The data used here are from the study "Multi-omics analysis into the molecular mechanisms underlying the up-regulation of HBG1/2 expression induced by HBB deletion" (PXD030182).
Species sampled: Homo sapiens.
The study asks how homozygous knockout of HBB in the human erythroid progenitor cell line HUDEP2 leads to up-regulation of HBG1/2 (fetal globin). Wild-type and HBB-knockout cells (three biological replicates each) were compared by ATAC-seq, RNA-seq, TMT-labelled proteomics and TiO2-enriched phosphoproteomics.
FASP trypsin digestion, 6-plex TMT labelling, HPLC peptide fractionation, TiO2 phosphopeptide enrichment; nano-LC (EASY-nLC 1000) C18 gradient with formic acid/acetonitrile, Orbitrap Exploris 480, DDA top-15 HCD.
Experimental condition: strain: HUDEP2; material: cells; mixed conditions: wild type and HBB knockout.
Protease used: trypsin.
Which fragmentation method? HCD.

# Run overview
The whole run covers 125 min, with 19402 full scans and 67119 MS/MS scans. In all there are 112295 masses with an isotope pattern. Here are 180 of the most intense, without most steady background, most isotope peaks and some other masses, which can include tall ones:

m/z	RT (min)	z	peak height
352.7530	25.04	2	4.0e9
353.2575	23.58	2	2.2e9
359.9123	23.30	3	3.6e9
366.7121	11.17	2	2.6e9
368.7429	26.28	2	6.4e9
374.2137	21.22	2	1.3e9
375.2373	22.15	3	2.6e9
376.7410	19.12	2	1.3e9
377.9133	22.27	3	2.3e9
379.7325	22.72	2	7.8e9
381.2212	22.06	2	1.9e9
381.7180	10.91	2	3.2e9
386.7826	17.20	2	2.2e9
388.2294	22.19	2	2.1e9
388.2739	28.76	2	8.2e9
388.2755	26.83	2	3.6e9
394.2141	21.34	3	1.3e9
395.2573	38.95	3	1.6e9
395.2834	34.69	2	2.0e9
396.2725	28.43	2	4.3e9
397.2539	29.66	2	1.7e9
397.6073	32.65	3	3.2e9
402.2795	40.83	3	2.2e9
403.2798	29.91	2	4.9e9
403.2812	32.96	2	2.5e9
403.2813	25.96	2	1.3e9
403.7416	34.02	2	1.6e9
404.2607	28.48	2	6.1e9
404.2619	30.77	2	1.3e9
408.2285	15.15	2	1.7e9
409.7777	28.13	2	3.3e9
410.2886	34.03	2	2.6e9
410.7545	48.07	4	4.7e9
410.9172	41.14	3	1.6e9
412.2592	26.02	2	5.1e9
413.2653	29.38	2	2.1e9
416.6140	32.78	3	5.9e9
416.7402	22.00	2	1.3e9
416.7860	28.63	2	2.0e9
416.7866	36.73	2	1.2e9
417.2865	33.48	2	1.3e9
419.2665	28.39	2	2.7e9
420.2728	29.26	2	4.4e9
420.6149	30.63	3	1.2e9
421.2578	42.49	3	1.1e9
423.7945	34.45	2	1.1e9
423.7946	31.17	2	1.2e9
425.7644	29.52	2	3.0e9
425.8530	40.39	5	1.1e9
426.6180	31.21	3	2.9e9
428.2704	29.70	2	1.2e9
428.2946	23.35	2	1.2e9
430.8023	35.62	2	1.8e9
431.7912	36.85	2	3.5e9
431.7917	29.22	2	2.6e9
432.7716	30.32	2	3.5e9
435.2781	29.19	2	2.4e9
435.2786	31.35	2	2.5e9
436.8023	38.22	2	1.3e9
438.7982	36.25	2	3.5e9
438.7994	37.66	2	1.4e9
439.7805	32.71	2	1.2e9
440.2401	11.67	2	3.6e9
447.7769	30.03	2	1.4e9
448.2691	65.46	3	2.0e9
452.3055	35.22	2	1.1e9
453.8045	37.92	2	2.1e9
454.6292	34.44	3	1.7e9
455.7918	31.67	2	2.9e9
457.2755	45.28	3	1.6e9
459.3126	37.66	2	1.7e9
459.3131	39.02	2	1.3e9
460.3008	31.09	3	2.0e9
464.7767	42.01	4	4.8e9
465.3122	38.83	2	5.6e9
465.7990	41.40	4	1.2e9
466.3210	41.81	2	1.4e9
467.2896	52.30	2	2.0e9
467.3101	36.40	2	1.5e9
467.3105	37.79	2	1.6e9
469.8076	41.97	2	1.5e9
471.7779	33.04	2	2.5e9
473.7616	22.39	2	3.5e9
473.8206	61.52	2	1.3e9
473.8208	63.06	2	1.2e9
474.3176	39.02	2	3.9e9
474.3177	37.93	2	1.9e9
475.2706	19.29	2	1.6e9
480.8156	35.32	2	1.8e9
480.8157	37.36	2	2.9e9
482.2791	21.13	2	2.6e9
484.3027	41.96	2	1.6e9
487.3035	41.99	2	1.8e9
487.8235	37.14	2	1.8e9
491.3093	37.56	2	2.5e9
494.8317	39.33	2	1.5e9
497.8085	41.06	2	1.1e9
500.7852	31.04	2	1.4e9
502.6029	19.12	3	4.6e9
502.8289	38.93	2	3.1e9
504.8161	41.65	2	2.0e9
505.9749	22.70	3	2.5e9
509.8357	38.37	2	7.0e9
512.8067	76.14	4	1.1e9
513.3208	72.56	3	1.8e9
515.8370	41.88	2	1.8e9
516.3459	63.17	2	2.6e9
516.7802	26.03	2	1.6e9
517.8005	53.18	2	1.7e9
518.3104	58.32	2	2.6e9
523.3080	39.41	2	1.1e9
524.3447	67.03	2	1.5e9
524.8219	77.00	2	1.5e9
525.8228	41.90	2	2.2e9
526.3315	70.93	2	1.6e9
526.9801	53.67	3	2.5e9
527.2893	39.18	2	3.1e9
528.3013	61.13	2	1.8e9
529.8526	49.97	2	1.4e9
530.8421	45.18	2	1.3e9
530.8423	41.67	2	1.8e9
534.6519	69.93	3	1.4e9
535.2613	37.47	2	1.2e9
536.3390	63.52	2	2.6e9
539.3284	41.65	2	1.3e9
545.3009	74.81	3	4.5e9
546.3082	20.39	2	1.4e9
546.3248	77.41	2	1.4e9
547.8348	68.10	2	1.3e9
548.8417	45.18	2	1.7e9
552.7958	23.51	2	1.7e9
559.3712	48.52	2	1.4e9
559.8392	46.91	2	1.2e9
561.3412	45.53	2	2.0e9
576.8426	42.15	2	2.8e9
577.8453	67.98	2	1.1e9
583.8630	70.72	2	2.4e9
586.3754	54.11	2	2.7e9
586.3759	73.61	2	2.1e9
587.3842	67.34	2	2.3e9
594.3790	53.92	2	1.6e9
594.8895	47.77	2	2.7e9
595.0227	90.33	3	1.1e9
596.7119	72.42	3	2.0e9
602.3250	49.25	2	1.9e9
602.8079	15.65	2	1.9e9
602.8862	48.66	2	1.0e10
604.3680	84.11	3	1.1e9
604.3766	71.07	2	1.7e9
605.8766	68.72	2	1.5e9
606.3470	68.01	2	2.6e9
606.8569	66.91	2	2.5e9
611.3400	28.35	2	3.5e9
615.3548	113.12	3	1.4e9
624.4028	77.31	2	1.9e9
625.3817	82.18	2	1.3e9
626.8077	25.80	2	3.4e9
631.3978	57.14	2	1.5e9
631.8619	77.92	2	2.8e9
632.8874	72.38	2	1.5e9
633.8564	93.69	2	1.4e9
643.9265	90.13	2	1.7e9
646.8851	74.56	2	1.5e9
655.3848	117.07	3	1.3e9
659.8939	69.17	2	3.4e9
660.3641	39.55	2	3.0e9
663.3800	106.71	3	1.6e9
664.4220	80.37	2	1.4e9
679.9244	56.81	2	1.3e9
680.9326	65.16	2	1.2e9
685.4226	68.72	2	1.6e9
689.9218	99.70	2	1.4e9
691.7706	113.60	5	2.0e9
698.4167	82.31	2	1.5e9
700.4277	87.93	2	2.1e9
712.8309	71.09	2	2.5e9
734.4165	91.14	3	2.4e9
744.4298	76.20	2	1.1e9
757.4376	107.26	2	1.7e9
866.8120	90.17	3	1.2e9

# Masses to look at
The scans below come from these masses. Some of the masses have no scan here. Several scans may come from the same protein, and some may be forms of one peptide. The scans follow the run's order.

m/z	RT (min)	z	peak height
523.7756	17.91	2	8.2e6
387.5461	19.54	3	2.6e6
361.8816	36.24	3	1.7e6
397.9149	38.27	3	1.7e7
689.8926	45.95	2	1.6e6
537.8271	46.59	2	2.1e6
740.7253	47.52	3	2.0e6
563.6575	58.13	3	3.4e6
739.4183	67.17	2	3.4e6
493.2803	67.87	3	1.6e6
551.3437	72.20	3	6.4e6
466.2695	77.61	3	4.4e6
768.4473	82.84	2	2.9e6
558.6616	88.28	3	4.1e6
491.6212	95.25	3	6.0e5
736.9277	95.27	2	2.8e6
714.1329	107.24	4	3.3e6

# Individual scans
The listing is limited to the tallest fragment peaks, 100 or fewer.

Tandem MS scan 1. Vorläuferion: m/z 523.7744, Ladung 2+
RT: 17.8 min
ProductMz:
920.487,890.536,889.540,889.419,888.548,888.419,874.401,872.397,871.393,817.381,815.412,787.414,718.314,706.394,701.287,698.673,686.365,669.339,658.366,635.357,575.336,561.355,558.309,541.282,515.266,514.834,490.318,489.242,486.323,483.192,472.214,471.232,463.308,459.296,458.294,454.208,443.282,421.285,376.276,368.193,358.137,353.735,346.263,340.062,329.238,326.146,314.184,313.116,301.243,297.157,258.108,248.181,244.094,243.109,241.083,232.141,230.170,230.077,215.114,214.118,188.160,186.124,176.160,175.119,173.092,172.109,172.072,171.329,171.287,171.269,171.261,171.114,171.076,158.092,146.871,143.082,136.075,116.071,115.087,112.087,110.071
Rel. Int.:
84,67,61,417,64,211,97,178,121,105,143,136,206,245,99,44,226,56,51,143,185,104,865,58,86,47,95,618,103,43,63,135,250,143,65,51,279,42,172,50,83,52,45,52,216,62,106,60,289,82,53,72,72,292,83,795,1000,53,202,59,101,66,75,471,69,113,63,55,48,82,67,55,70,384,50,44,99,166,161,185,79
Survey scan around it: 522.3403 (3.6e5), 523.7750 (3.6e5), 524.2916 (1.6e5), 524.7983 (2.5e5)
Candidates:
  [TMT6plex]-VNDQEGR, confident, 99%
Peaks accounted for: 175.119 y1; 232.141 y2; 489.242 y4; 718.314 y6; 329.238 b1; 443.282 b2; 558.309 b3; 686.365 b4; 815.412 b5; 158.092 y1-17; 215.114 y2-17; 471.232 y4-18; 472.214 y4-17; 701.287 y6-17; 541.282 b3-17; 669.339 b4-17; 301.243 a1; 787.414 a5; 515.266 parent-17^2; 230.077 ND internal; 244.094 DQ internal; 258.108 QE internal; 358.137 NDQ internal; 112.087 immonium R-17; 230.170 cleaved tag

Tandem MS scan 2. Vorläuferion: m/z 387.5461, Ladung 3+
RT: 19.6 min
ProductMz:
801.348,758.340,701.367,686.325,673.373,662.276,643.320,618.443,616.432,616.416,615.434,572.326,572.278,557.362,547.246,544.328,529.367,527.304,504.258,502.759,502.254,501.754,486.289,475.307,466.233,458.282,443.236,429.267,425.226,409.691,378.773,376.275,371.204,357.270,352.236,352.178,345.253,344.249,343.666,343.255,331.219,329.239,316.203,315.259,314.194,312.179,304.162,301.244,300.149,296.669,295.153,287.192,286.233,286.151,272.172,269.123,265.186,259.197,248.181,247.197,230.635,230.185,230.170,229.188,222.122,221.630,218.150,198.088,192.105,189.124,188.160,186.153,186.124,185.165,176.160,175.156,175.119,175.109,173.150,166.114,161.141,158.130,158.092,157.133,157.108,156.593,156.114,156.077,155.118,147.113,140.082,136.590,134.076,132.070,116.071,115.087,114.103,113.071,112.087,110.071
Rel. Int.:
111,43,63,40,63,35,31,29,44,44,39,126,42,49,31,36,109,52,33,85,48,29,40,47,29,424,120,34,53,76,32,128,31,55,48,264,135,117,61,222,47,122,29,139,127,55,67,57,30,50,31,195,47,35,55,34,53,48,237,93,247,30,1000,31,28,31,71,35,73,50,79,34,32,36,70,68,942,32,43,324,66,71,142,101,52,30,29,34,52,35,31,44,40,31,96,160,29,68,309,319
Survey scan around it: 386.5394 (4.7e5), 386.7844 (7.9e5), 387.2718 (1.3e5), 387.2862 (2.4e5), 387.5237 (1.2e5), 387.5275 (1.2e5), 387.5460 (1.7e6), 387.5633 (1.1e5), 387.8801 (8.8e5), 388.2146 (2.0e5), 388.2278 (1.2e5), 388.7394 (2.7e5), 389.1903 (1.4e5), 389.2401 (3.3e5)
Candidates:
  [TMT6plex]-IDNEERR, confident, 99%
Peaks accounted for: 175.119 y1; 331.219 y2; 166.114 y2^2; 230.635 y3^2; 295.153 y4^2; 352.178 y5^2; 409.691 y6^2; 343.255 b1; 458.282 b2; 572.326 b3; 701.367 b4; 157.108 y1-18; 158.092 y1-17; 314.194 y2-17; 443.236 y3-17; 221.630 y3-18^2; 222.122 y3-17^2; 572.278 y4-17; 286.151 y4-18^2; 686.325 y5-17; 343.666 y5-17^2; 801.348 y6-17; 315.259 a1; 544.328 a3; 673.373 a4; 112.087 immonium R-17; 230.170 cleaved tag

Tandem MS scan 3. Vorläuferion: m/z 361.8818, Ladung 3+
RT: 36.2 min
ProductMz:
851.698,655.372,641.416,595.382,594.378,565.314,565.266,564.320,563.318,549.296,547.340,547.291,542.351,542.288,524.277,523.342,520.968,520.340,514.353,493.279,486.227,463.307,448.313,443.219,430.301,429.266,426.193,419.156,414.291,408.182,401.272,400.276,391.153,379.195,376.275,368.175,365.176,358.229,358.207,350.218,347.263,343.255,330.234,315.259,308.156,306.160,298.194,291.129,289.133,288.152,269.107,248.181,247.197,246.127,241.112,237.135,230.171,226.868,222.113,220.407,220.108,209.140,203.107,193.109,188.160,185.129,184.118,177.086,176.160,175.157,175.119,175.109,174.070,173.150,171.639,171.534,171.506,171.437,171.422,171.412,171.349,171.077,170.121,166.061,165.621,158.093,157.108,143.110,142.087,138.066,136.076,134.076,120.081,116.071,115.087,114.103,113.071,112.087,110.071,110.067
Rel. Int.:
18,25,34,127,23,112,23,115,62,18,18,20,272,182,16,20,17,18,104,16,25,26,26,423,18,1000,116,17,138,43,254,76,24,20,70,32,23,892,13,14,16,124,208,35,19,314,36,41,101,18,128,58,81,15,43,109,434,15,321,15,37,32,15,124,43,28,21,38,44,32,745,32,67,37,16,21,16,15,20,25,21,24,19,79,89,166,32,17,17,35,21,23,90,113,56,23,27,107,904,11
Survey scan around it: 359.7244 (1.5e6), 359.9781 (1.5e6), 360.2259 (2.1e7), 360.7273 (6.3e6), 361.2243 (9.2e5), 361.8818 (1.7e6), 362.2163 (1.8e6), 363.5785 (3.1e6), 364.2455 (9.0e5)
Candidates:
  [TMT6plex]-QALVHMR, confident, 99%
Peaks accounted for: 175.119 y1; 306.160 y2; 443.219 y3; 222.113 y3^2; 542.288 y4; 655.372 y5; 358.229 b1; 429.266 b2; 542.351 b3; 641.416 b4; 157.108 y1-18; 158.093 y1-17; 288.152 y2-18; 289.133 y2-17; 426.193 y3-17; 524.277 y4-18; 330.234 a1; 401.272 a2; 514.353 a3; 185.129 AL internal; 209.140 VH-28 internal; 237.135 VH internal; 241.112 HM-28 internal; 269.107 HM internal; 350.218 LVH internal; 368.175 VHM internal; 110.071 immonium H; 112.087 immonium R-17; 230.171 cleaved tag

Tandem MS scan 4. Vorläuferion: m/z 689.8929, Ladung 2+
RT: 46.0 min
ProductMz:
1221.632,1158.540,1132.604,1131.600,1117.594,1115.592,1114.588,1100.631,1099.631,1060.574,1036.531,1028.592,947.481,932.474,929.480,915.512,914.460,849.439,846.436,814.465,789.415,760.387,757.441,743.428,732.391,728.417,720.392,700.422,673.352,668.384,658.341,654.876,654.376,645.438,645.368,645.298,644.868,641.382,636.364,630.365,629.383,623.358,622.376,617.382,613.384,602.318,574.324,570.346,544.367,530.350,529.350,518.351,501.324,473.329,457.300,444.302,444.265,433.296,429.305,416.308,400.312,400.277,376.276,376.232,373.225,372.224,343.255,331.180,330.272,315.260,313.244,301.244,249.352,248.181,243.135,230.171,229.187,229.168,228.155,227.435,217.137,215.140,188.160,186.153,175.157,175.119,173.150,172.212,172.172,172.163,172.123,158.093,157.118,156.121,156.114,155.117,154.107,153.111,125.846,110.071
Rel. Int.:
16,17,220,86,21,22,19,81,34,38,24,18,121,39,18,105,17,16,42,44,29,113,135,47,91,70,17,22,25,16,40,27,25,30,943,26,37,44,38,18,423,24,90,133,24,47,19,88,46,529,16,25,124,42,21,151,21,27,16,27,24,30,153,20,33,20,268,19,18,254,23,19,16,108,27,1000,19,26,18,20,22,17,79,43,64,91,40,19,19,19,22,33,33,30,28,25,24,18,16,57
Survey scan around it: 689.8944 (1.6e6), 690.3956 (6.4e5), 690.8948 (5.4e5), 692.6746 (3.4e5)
Candidates:
  [TMT6plex]-LGTGANMEK[TMT6plex], unlikely, 35%
Peaks accounted for: 376.276 y1; 636.364 y3; 1036.531 y8; 343.255 b1; 400.277 b2; 501.324 b3; 629.383 b5; 743.428 b6; 732.391 y4-18; 315.260 a1; 473.329 a3; 230.171 cleaved tag

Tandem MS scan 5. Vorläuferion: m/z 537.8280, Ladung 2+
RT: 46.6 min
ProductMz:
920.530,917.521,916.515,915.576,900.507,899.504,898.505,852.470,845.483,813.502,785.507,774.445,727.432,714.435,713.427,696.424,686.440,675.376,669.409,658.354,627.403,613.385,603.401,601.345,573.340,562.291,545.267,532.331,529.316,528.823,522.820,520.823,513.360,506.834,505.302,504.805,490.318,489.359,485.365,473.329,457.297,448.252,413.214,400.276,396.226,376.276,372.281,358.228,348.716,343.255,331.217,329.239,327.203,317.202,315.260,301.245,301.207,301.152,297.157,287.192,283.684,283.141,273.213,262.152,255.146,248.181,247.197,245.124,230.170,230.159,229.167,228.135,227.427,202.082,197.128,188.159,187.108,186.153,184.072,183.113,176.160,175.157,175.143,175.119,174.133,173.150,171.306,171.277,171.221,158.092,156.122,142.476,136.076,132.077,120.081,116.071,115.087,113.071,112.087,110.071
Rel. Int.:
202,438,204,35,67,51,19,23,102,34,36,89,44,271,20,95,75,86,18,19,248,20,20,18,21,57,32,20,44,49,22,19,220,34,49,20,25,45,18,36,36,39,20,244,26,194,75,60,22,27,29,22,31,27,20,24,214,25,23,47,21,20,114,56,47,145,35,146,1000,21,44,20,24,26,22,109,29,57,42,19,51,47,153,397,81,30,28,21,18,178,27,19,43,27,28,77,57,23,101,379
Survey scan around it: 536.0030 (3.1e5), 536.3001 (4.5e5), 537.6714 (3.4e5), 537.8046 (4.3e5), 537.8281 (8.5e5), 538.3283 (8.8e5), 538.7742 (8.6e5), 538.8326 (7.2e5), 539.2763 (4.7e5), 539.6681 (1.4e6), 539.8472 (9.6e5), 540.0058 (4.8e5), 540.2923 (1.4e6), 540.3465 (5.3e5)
Candidates:
  [TMT6plex]-AVLNSVSR, confident, 99%
Peaks accounted for: 175.119 y1; 262.152 y2; 448.252 y4; 562.291 y5; 675.376 y6; 774.445 y7; 301.207 b1; 400.276 b2; 513.360 b3; 627.403 b4; 714.435 b5; 813.502 b6; 158.092 y1-17; 245.124 y2-17; 545.267 y5-17; 658.354 y6-17; 696.424 b5-18; 273.213 a1; 372.281 a2; 485.365 a3; 686.440 a5; 785.507 a6; 528.823 parent-18^2; 529.316 parent-17^2; 283.141 NSV-18 internal; 301.152 NSV internal; 327.203 VLN internal; 112.087 immonium R-17; 230.170 cleaved tag

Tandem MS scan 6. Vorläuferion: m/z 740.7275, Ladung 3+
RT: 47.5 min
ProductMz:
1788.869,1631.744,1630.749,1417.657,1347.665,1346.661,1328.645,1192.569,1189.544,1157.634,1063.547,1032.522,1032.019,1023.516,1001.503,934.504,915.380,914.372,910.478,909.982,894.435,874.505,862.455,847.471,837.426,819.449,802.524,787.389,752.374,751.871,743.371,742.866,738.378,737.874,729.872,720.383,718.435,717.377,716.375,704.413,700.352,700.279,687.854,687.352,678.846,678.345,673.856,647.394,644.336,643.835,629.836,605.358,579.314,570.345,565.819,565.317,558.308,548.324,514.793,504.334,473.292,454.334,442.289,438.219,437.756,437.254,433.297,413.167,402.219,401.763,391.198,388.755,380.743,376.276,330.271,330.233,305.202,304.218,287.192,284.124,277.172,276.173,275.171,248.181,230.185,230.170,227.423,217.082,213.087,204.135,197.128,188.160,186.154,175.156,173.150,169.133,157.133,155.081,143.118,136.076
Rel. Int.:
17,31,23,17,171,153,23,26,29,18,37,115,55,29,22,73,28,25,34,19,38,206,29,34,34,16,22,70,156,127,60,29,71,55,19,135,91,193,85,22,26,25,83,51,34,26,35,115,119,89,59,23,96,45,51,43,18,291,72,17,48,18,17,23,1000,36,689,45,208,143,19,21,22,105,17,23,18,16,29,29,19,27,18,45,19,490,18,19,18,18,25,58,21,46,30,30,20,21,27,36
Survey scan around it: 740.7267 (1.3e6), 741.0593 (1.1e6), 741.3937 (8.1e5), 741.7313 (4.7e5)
Candidates:
  [TMT6plex]-GDK[TMT6plex]DPGEESEAVDGK[TMT6plex], confident, 99%
Peaks accounted for: 376.276 y1; 433.297 y2; 548.324 y3; 647.394 y4; 718.435 y5; 847.471 y6; 934.504 y7; 1063.547 y8; 1346.661 y11; 909.982 y13^2; 287.192 b1; 402.219 b2; 874.505 b4; 437.756 b4^2; 514.793 b6^2; 579.314 b7^2; 643.835 b8^2; 687.352 b9^2; 751.871 b10^2; 787.389 b11^2; 894.435 b13^2; 1328.645 y11-18; 678.345 b9-18^2; 742.866 b10-18^2; 155.081 PG internal; 213.087 DP internal; 217.082 ES internal; 284.124 PGE internal; 413.167 PGEE internal; 473.292 DK[TMT6plex] internal; 570.345 K[TMT6plex]DP internal; 230.170 cleaved tag; 644.336 b8^2 13C; 678.846 b9-18^2 13C; 687.854 b9^2 13C; 752.374 b10^2 13C; 910.478 y13^2 13C; 1347.665 y11 13C

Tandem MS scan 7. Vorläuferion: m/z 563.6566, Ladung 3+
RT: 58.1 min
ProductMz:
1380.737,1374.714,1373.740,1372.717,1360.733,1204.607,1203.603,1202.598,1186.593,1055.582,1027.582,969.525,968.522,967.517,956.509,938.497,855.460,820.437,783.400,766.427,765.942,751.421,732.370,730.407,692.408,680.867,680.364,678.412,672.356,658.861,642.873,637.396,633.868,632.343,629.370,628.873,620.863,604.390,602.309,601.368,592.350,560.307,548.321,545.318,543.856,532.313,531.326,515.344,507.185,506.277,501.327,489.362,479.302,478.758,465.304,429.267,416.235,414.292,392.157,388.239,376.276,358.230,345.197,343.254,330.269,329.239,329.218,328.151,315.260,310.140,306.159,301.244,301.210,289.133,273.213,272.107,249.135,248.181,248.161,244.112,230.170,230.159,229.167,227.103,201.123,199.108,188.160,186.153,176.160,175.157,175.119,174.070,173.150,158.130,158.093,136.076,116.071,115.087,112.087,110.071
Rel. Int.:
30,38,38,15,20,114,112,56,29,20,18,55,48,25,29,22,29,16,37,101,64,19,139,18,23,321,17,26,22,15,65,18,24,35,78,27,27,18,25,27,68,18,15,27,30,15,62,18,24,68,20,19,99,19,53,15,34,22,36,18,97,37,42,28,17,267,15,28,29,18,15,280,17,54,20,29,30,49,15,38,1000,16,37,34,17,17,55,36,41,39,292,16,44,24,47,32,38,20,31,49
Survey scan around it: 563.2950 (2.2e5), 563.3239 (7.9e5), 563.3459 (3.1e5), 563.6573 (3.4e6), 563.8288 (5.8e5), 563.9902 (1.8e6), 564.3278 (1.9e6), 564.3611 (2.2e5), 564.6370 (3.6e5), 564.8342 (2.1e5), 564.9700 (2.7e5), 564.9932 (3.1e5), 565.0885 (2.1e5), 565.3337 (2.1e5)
Candidates:
  [+229.1629]-VPC[+71.0371]K[+229.1629]PETVMR, probable, 90%
Peaks accounted for: 175.119 y1; 306.159 y2; 506.277 y4; 732.370 y6; 545.318 y7^2; 632.343 y8^2; 1360.733 y9; 680.867 y9^2; 329.239 b1; 479.302 b4^2; 592.350 b6^2; 642.873 b7^2; 692.408 b8^2; 158.093 y1-17; 289.133 y2-17; 672.356 y9-17^2; 633.868 b7-18^2; 301.244 a1; 310.140 PET-18 internal; 328.151 PET internal; 855.460 PC[+71.0371]K[+229.1629]PE internal; 956.509 PC[+71.0371]K[+229.1629]PET internal; 112.087 immonium R-17; 230.170 cleaved tag

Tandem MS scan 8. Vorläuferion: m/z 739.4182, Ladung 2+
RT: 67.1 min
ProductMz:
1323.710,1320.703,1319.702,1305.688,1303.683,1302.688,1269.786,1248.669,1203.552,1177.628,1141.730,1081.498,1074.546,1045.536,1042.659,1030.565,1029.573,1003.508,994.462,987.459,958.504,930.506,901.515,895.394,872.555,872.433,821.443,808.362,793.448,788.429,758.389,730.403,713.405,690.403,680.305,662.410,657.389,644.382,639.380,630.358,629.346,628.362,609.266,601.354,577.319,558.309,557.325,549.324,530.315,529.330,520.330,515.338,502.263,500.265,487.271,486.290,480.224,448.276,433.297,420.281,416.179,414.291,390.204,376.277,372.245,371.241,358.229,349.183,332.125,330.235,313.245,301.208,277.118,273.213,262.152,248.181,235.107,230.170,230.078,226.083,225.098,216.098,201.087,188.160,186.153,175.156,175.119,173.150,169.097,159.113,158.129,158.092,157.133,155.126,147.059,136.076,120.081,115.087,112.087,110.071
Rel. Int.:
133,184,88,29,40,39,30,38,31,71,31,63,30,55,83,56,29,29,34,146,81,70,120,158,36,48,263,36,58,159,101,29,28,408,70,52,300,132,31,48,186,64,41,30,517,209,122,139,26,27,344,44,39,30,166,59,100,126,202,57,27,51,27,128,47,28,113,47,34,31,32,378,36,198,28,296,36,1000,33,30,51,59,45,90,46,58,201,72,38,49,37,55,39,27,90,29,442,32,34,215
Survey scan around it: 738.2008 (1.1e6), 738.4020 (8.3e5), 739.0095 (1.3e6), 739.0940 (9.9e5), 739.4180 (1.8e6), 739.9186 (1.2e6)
Candidates:
  [TMT6plex]-AFELMHSGK[TMT6plex], confident, 99%
Peaks accounted for: 376.277 y1; 433.297 y2; 520.330 y3; 657.389 y4; 788.429 y5; 901.515 y6; 1030.565 y7; 1177.628 y8; 301.208 b1; 448.276 b2; 577.319 b3; 690.403 b4; 821.443 b5; 958.504 b6; 1045.536 b7; 639.380 y4-18; 273.213 a1; 420.281 a2; 549.324 a3; 662.410 a4; 793.448 a5; 930.506 a6; 225.098 HS internal; 277.118 FE internal; 390.204 FEL internal; 110.071 immonium H; 120.081 immonium F; 230.170 cleaved tag

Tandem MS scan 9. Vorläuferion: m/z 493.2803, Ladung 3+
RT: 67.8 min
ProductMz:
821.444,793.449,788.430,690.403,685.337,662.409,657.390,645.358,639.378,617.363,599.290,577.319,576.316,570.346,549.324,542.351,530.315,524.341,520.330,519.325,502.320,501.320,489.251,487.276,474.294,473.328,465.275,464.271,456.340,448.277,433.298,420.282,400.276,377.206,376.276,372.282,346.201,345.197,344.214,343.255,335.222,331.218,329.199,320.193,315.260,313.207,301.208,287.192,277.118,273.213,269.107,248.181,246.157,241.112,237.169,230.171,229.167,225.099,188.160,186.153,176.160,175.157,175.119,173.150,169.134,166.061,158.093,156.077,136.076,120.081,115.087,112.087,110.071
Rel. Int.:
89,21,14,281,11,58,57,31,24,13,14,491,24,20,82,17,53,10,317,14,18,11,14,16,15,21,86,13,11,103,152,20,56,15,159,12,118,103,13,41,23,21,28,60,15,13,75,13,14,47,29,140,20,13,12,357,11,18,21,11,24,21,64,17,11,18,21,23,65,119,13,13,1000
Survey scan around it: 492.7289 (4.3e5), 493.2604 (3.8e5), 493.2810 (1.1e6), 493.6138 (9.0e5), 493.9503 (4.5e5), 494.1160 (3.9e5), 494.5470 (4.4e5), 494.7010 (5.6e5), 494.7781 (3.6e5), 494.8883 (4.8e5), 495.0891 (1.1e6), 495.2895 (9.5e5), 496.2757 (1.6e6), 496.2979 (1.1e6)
The same neutral mass as scan 8, at another charge. Recurring here: scan 8's b3, b4, b5, y1, y2, y3, y4 and y5.
Candidates:
  [TMT6plex]-AFELMHSGK[TMT6plex], confident, 99%
Peaks accounted for: 376.276 y1; 433.298 y2; 520.330 y3; 657.390 y4; 329.199 y4^2; 788.430 y5; 301.208 b1; 448.277 b2; 577.319 b3; 690.403 b4; 821.444 b5; 502.320 y3-18; 639.378 y4-18; 320.193 y4-18^2; 273.213 a1; 420.282 a2; 549.324 a3; 662.409 a4; 793.449 a5; 487.276 parent-18^3; 225.099 HS internal; 241.112 MH-28 internal; 269.107 MH internal; 277.118 FE internal; 110.071 immonium H; 120.081 immonium F; 230.171 cleaved tag

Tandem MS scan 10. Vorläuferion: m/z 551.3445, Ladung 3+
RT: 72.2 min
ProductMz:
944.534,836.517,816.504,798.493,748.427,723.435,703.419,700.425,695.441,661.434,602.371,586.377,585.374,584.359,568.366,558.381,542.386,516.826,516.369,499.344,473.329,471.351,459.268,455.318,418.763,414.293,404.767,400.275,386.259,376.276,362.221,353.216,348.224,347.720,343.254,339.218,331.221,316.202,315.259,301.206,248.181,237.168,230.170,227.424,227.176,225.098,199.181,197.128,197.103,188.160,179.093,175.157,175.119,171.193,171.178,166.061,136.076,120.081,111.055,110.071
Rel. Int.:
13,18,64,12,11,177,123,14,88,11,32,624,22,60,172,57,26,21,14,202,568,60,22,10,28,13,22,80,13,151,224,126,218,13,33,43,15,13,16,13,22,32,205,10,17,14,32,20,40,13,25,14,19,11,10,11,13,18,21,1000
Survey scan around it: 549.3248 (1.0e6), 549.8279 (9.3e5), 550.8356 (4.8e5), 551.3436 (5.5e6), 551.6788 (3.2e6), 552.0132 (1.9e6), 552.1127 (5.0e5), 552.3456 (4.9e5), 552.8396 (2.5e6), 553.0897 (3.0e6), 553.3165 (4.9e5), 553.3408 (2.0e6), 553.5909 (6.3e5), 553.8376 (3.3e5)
Candidates:
  [TMT6plex]-LGVSHIITEPK[TMT6plex], confident, 99%
Peaks accounted for: 376.276 y1; 473.329 y2; 237.168 y2^2; 602.371 y3; 703.419 y4; 816.504 y5; 343.254 b1; 400.275 b2; 499.344 b3; 586.377 b4; 723.435 b5; 362.221 b5^2; 836.517 b6; 418.763 b6^2; 455.318 y2-18; 584.359 y3-18; 798.493 y5-18; 568.366 b4-18; 353.216 b5-18^2; 516.826 b8-18^2; 315.259 a1; 471.351 a3; 558.381 a4; 695.441 a5; 197.103 SH-28 internal; 199.181 II-28 internal; 225.098 SH internal; 227.176 II internal; 110.071 immonium H; 230.170 cleaved tag

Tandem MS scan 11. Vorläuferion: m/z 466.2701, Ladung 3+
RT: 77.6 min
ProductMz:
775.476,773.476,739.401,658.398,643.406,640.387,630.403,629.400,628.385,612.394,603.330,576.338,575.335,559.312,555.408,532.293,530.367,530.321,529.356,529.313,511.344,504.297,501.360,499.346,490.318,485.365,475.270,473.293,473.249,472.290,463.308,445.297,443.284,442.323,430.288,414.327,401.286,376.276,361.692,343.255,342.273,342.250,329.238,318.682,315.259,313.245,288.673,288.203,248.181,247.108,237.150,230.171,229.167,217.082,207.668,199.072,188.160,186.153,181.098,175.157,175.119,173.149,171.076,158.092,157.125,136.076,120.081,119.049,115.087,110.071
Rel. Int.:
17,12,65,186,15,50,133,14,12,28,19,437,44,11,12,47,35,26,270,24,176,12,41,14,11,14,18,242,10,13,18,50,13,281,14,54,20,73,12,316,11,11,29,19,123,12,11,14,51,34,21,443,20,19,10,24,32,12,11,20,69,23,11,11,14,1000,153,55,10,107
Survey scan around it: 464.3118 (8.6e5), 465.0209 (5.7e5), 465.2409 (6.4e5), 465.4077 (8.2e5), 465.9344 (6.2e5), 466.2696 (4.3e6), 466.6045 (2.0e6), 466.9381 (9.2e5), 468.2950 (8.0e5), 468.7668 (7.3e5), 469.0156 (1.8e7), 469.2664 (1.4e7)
Candidates:
  [TMT6plex]-LVSEYMS[Dehydrated]K[TMT6plex], probable, 85%
Peaks accounted for: 376.276 y1; 445.297 y2; 576.338 y3; 288.673 y3^2; 739.401 y4; 343.255 b1; 442.323 b2; 529.356 b3; 658.398 b4; 559.312 y3-17; 361.692 y4-17^2; 511.344 b3-18; 640.387 b4-18; 315.259 a1; 414.327 a2; 501.360 a3; 630.403 a4; 199.072 SE-18 internal; 217.082 SE internal; 136.076 immonium Y; 230.171 cleaved tag

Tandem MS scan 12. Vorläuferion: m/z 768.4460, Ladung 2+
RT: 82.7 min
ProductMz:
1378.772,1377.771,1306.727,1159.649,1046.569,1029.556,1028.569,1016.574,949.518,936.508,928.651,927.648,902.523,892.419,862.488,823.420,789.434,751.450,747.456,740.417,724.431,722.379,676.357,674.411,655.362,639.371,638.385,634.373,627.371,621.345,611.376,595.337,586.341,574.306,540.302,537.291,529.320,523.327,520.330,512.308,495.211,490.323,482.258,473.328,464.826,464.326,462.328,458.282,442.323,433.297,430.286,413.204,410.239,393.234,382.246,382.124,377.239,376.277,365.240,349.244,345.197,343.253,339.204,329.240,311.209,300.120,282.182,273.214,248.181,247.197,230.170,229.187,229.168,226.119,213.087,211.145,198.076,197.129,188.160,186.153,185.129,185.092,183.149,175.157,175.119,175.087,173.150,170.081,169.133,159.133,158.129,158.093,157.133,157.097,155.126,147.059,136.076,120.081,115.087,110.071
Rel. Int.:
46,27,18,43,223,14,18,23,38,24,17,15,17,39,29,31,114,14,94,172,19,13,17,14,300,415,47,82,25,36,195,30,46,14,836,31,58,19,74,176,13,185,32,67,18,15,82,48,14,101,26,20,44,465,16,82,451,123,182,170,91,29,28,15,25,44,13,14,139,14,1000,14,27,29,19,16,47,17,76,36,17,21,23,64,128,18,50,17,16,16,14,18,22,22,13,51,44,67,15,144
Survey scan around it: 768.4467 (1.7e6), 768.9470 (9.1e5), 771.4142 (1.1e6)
Candidates:
  [TMT6plex]-FLPSDINSGK[TMT6plex], confident, 99%
Peaks accounted for: 376.277 y1; 433.297 y2; 520.330 y3; 634.373 y4; 747.456 y5; 862.488 y6; 949.518 y7; 1046.569 y8; 1159.649 y9; 377.239 b1; 490.323 b2; 674.411 b4; 789.434 b5; 902.523 b6; 1016.574 b7; 1028.569 y8-18; 349.244 a1; 462.328 a2; 300.120 PSD internal; 413.204 LPSD internal; 120.081 immonium F; 230.170 cleaved tag

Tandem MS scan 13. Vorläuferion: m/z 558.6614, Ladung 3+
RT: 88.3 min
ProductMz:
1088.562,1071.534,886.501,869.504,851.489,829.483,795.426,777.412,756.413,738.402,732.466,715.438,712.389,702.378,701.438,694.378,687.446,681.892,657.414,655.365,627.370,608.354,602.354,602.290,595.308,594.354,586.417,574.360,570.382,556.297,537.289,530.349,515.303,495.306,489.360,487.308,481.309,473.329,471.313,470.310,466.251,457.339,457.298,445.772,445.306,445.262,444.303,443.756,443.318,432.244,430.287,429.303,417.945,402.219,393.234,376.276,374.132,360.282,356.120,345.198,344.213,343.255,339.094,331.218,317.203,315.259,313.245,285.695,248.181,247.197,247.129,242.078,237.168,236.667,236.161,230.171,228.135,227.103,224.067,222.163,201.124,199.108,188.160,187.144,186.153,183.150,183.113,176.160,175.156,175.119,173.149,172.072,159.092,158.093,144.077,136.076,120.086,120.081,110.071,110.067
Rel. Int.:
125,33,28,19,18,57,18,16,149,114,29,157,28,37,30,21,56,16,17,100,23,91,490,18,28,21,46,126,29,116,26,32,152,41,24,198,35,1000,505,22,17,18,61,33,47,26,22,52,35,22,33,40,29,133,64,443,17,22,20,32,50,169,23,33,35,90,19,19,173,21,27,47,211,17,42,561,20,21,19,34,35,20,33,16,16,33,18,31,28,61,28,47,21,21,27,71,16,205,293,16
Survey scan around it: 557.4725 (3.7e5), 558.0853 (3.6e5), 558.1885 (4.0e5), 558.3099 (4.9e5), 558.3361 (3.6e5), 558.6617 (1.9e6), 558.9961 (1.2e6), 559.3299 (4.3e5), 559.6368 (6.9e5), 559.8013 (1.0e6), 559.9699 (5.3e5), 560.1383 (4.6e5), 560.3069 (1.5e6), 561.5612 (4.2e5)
Candidates:
  [TMT6plex]-IQMINGSDLPK[TMT6plex], confident, 99%
Peaks accounted for: 376.276 y1; 473.329 y2; 237.168 y2^2; 586.417 y3; 701.438 y4; 343.255 b1; 471.313 b2; 602.354 b3; 715.438 b4; 829.483 b5; 886.501 b6; 1088.562 b8; 1071.534 b8-17; 315.259 a1; 443.318 a2; 574.360 a3; 687.446 a4; 144.077 NG-28 internal; 172.072 NG internal; 228.135 IN internal; 374.132 NGSD internal; 230.171 cleaved tag

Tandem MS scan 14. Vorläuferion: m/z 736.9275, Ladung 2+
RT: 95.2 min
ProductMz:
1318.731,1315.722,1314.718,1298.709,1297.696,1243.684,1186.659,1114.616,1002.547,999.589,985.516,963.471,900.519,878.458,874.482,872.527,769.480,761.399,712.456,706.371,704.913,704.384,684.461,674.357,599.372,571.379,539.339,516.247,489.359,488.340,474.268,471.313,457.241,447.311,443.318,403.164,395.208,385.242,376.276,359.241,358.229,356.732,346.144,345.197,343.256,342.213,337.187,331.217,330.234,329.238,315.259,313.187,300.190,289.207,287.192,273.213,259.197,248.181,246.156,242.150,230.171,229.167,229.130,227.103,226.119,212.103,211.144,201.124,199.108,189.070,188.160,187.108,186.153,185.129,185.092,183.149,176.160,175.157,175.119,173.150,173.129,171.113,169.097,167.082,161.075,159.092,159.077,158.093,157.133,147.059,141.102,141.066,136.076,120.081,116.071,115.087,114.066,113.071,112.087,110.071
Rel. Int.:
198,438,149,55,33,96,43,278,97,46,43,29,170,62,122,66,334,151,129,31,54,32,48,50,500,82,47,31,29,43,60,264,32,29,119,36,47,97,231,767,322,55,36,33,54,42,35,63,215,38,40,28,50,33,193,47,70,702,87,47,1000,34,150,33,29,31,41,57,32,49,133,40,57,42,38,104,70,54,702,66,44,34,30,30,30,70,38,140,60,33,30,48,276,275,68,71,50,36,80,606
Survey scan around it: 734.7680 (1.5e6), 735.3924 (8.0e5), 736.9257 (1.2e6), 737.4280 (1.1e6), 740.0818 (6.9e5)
Candidates:
  [TMT6plex]-GALQLGMVDIAR, confident, 99%
Peaks accounted for: 175.119 y1; 246.156 y2; 359.241 y3; 474.268 y4; 704.384 y6; 761.399 y7; 874.482 y8; 1002.547 y9; 1186.659 y11; 287.192 b1; 358.229 b2; 471.313 b3; 599.372 b4; 712.456 b5; 769.480 b6; 900.519 b7; 999.589 b8; 1114.616 b9; 158.093 y1-17; 229.130 y2-17; 342.213 y3-17; 457.241 y4-17; 985.516 y9-17; 259.197 a1; 330.234 a2; 443.318 a3; 571.379 a4; 684.461 a5; 872.527 a7; 157.133 AL-28 internal; 161.075 GM-28 internal; 171.113 LG internal; 185.129 AL internal; 189.070 GM internal; 242.150 LQ internal; 313.187 ALQ internal; 346.144 MVD internal; 403.164 GMVD internal; 112.087 immonium R-17; 230.171 cleaved tag

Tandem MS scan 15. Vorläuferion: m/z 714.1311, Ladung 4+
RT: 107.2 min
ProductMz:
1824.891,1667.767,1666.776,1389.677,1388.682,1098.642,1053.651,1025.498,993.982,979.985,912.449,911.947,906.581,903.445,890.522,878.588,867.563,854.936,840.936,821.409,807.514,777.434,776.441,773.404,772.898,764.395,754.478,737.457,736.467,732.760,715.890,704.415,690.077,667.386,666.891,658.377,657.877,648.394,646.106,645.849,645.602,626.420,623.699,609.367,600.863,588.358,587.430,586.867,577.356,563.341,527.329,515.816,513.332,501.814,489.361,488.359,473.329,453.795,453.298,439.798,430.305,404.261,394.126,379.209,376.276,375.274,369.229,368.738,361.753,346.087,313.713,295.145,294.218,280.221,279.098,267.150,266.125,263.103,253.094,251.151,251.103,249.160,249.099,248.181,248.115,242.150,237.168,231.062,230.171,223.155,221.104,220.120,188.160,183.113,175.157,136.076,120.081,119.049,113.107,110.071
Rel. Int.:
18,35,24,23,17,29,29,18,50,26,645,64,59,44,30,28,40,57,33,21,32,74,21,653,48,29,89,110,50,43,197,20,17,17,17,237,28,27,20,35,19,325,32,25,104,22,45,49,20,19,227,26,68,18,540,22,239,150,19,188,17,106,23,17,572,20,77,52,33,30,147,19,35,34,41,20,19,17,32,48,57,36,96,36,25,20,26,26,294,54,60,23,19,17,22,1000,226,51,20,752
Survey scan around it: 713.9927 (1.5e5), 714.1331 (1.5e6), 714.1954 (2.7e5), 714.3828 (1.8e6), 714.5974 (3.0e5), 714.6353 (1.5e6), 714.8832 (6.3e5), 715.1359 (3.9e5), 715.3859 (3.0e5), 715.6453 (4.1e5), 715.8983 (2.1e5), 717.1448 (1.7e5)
Candidates:
  [TMT6plex]-K[TMT6plex]YGVFFDDDYDYLQHLK[TMT6plex], confident, 99%
Peaks accounted for: 376.276 y1; 489.361 y2; 626.420 y3; 313.713 y3^2; 754.478 y4; 867.563 y5; 515.816 y6^2; 587.430 b1; 294.218 b1^2; 807.514 b3; 404.261 b3^2; 906.581 b4; 453.795 b4^2; 1053.651 b5; 527.329 b5^2; 600.863 b6^2; 658.377 b7^2; 715.890 b8^2; 773.404 b9^2; 854.936 b10^2; 912.449 b11^2; 993.982 b12^2; 736.467 y4-18; 737.457 y4-17; 369.229 y4-17^2; 764.395 b9-18^2; 903.445 b11-18^2; 878.588 a4; 223.155 HL-28 internal; 231.062 DD internal; 242.150 LQ internal; 251.103 DY-28 internal; 251.151 HL internal; 263.103 FD internal; 266.125 QH internal; 267.150 FF-28 internal; 279.098 DY internal; 295.145 FF internal; 346.087 DDD internal; 379.209 LQH internal; 394.126 DDY internal; 110.071 immonium H; 120.081 immonium F; 136.076 immonium Y; 230.171 cleaved tag

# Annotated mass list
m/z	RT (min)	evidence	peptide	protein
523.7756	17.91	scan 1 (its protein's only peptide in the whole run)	[TMT6plex]-VNDQEGR	KAT8 (rests on one peptide)
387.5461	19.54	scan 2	[TMT6plex]-IDNEERR	LTV1
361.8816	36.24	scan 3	[TMT6plex]-QALVHMR	HECTD4
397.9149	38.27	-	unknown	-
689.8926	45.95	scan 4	[TMT6plex]-LGTGANMEK[TMT6plex] (only a guess)	HECTD4, if the peptide is right
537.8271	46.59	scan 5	[TMT6plex]-AVLNSVSR	HECTD4
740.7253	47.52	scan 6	[TMT6plex]-GDK[TMT6plex]DPGEESEAVDGK[TMT6plex]	HECTD4
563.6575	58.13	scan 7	[+229.1629]-VPC[+71.0371]K[+229.1629]PETVMR	LACTB
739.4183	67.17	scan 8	[TMT6plex]-AFELMHSGK[TMT6plex]	ADH5
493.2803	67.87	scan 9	[TMT6plex]-AFELMHSGK[TMT6plex]	ADH5
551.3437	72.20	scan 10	[TMT6plex]-LGVSHIITEPK[TMT6plex]	HECTD4
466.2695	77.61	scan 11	[TMT6plex]-LVSEYMS[Dehydrated]K[TMT6plex]	ADH5
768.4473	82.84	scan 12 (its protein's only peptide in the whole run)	[TMT6plex]-FLPSDINSGK[TMT6plex]	TDRD3 (rests on one peptide)
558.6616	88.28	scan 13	[TMT6plex]-IQMINGSDLPK[TMT6plex]	LTV1
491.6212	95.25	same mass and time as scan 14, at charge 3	[TMT6plex]-GALQLGMVDIAR	HECTD4
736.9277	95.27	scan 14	[TMT6plex]-GALQLGMVDIAR	HECTD4
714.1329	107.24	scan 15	[TMT6plex]-K[TMT6plex]YGVFFDDDYDYLQHLK[TMT6plex]	LTV1

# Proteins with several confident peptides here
- Scans 2, 13 and 15: 3 peptides of Protein LTV1 homolog (LTV1, Q96GA3). These scans cover residues 46-52, 57-73 and 402-412 of its 475 residues.
- Scans 3, 5, 6, 10 and 14: 5 peptides of Probable E3 ubiquitin-protein ligase HECTD4 (HECTD4, Q9Y4D8). These scans cover residues 205-215, 1197-1203, 1514-1528, 2284-2295 and 3360-3367 of its 3996 residues. Scan 4 may belong here too.
- Scans 8, 9 and 11: 2 peptides of Alcohol dehydrogenase class-3 (ADH5, P11766). These scans cover residues 331-338 and 358-366 of its 374 residues.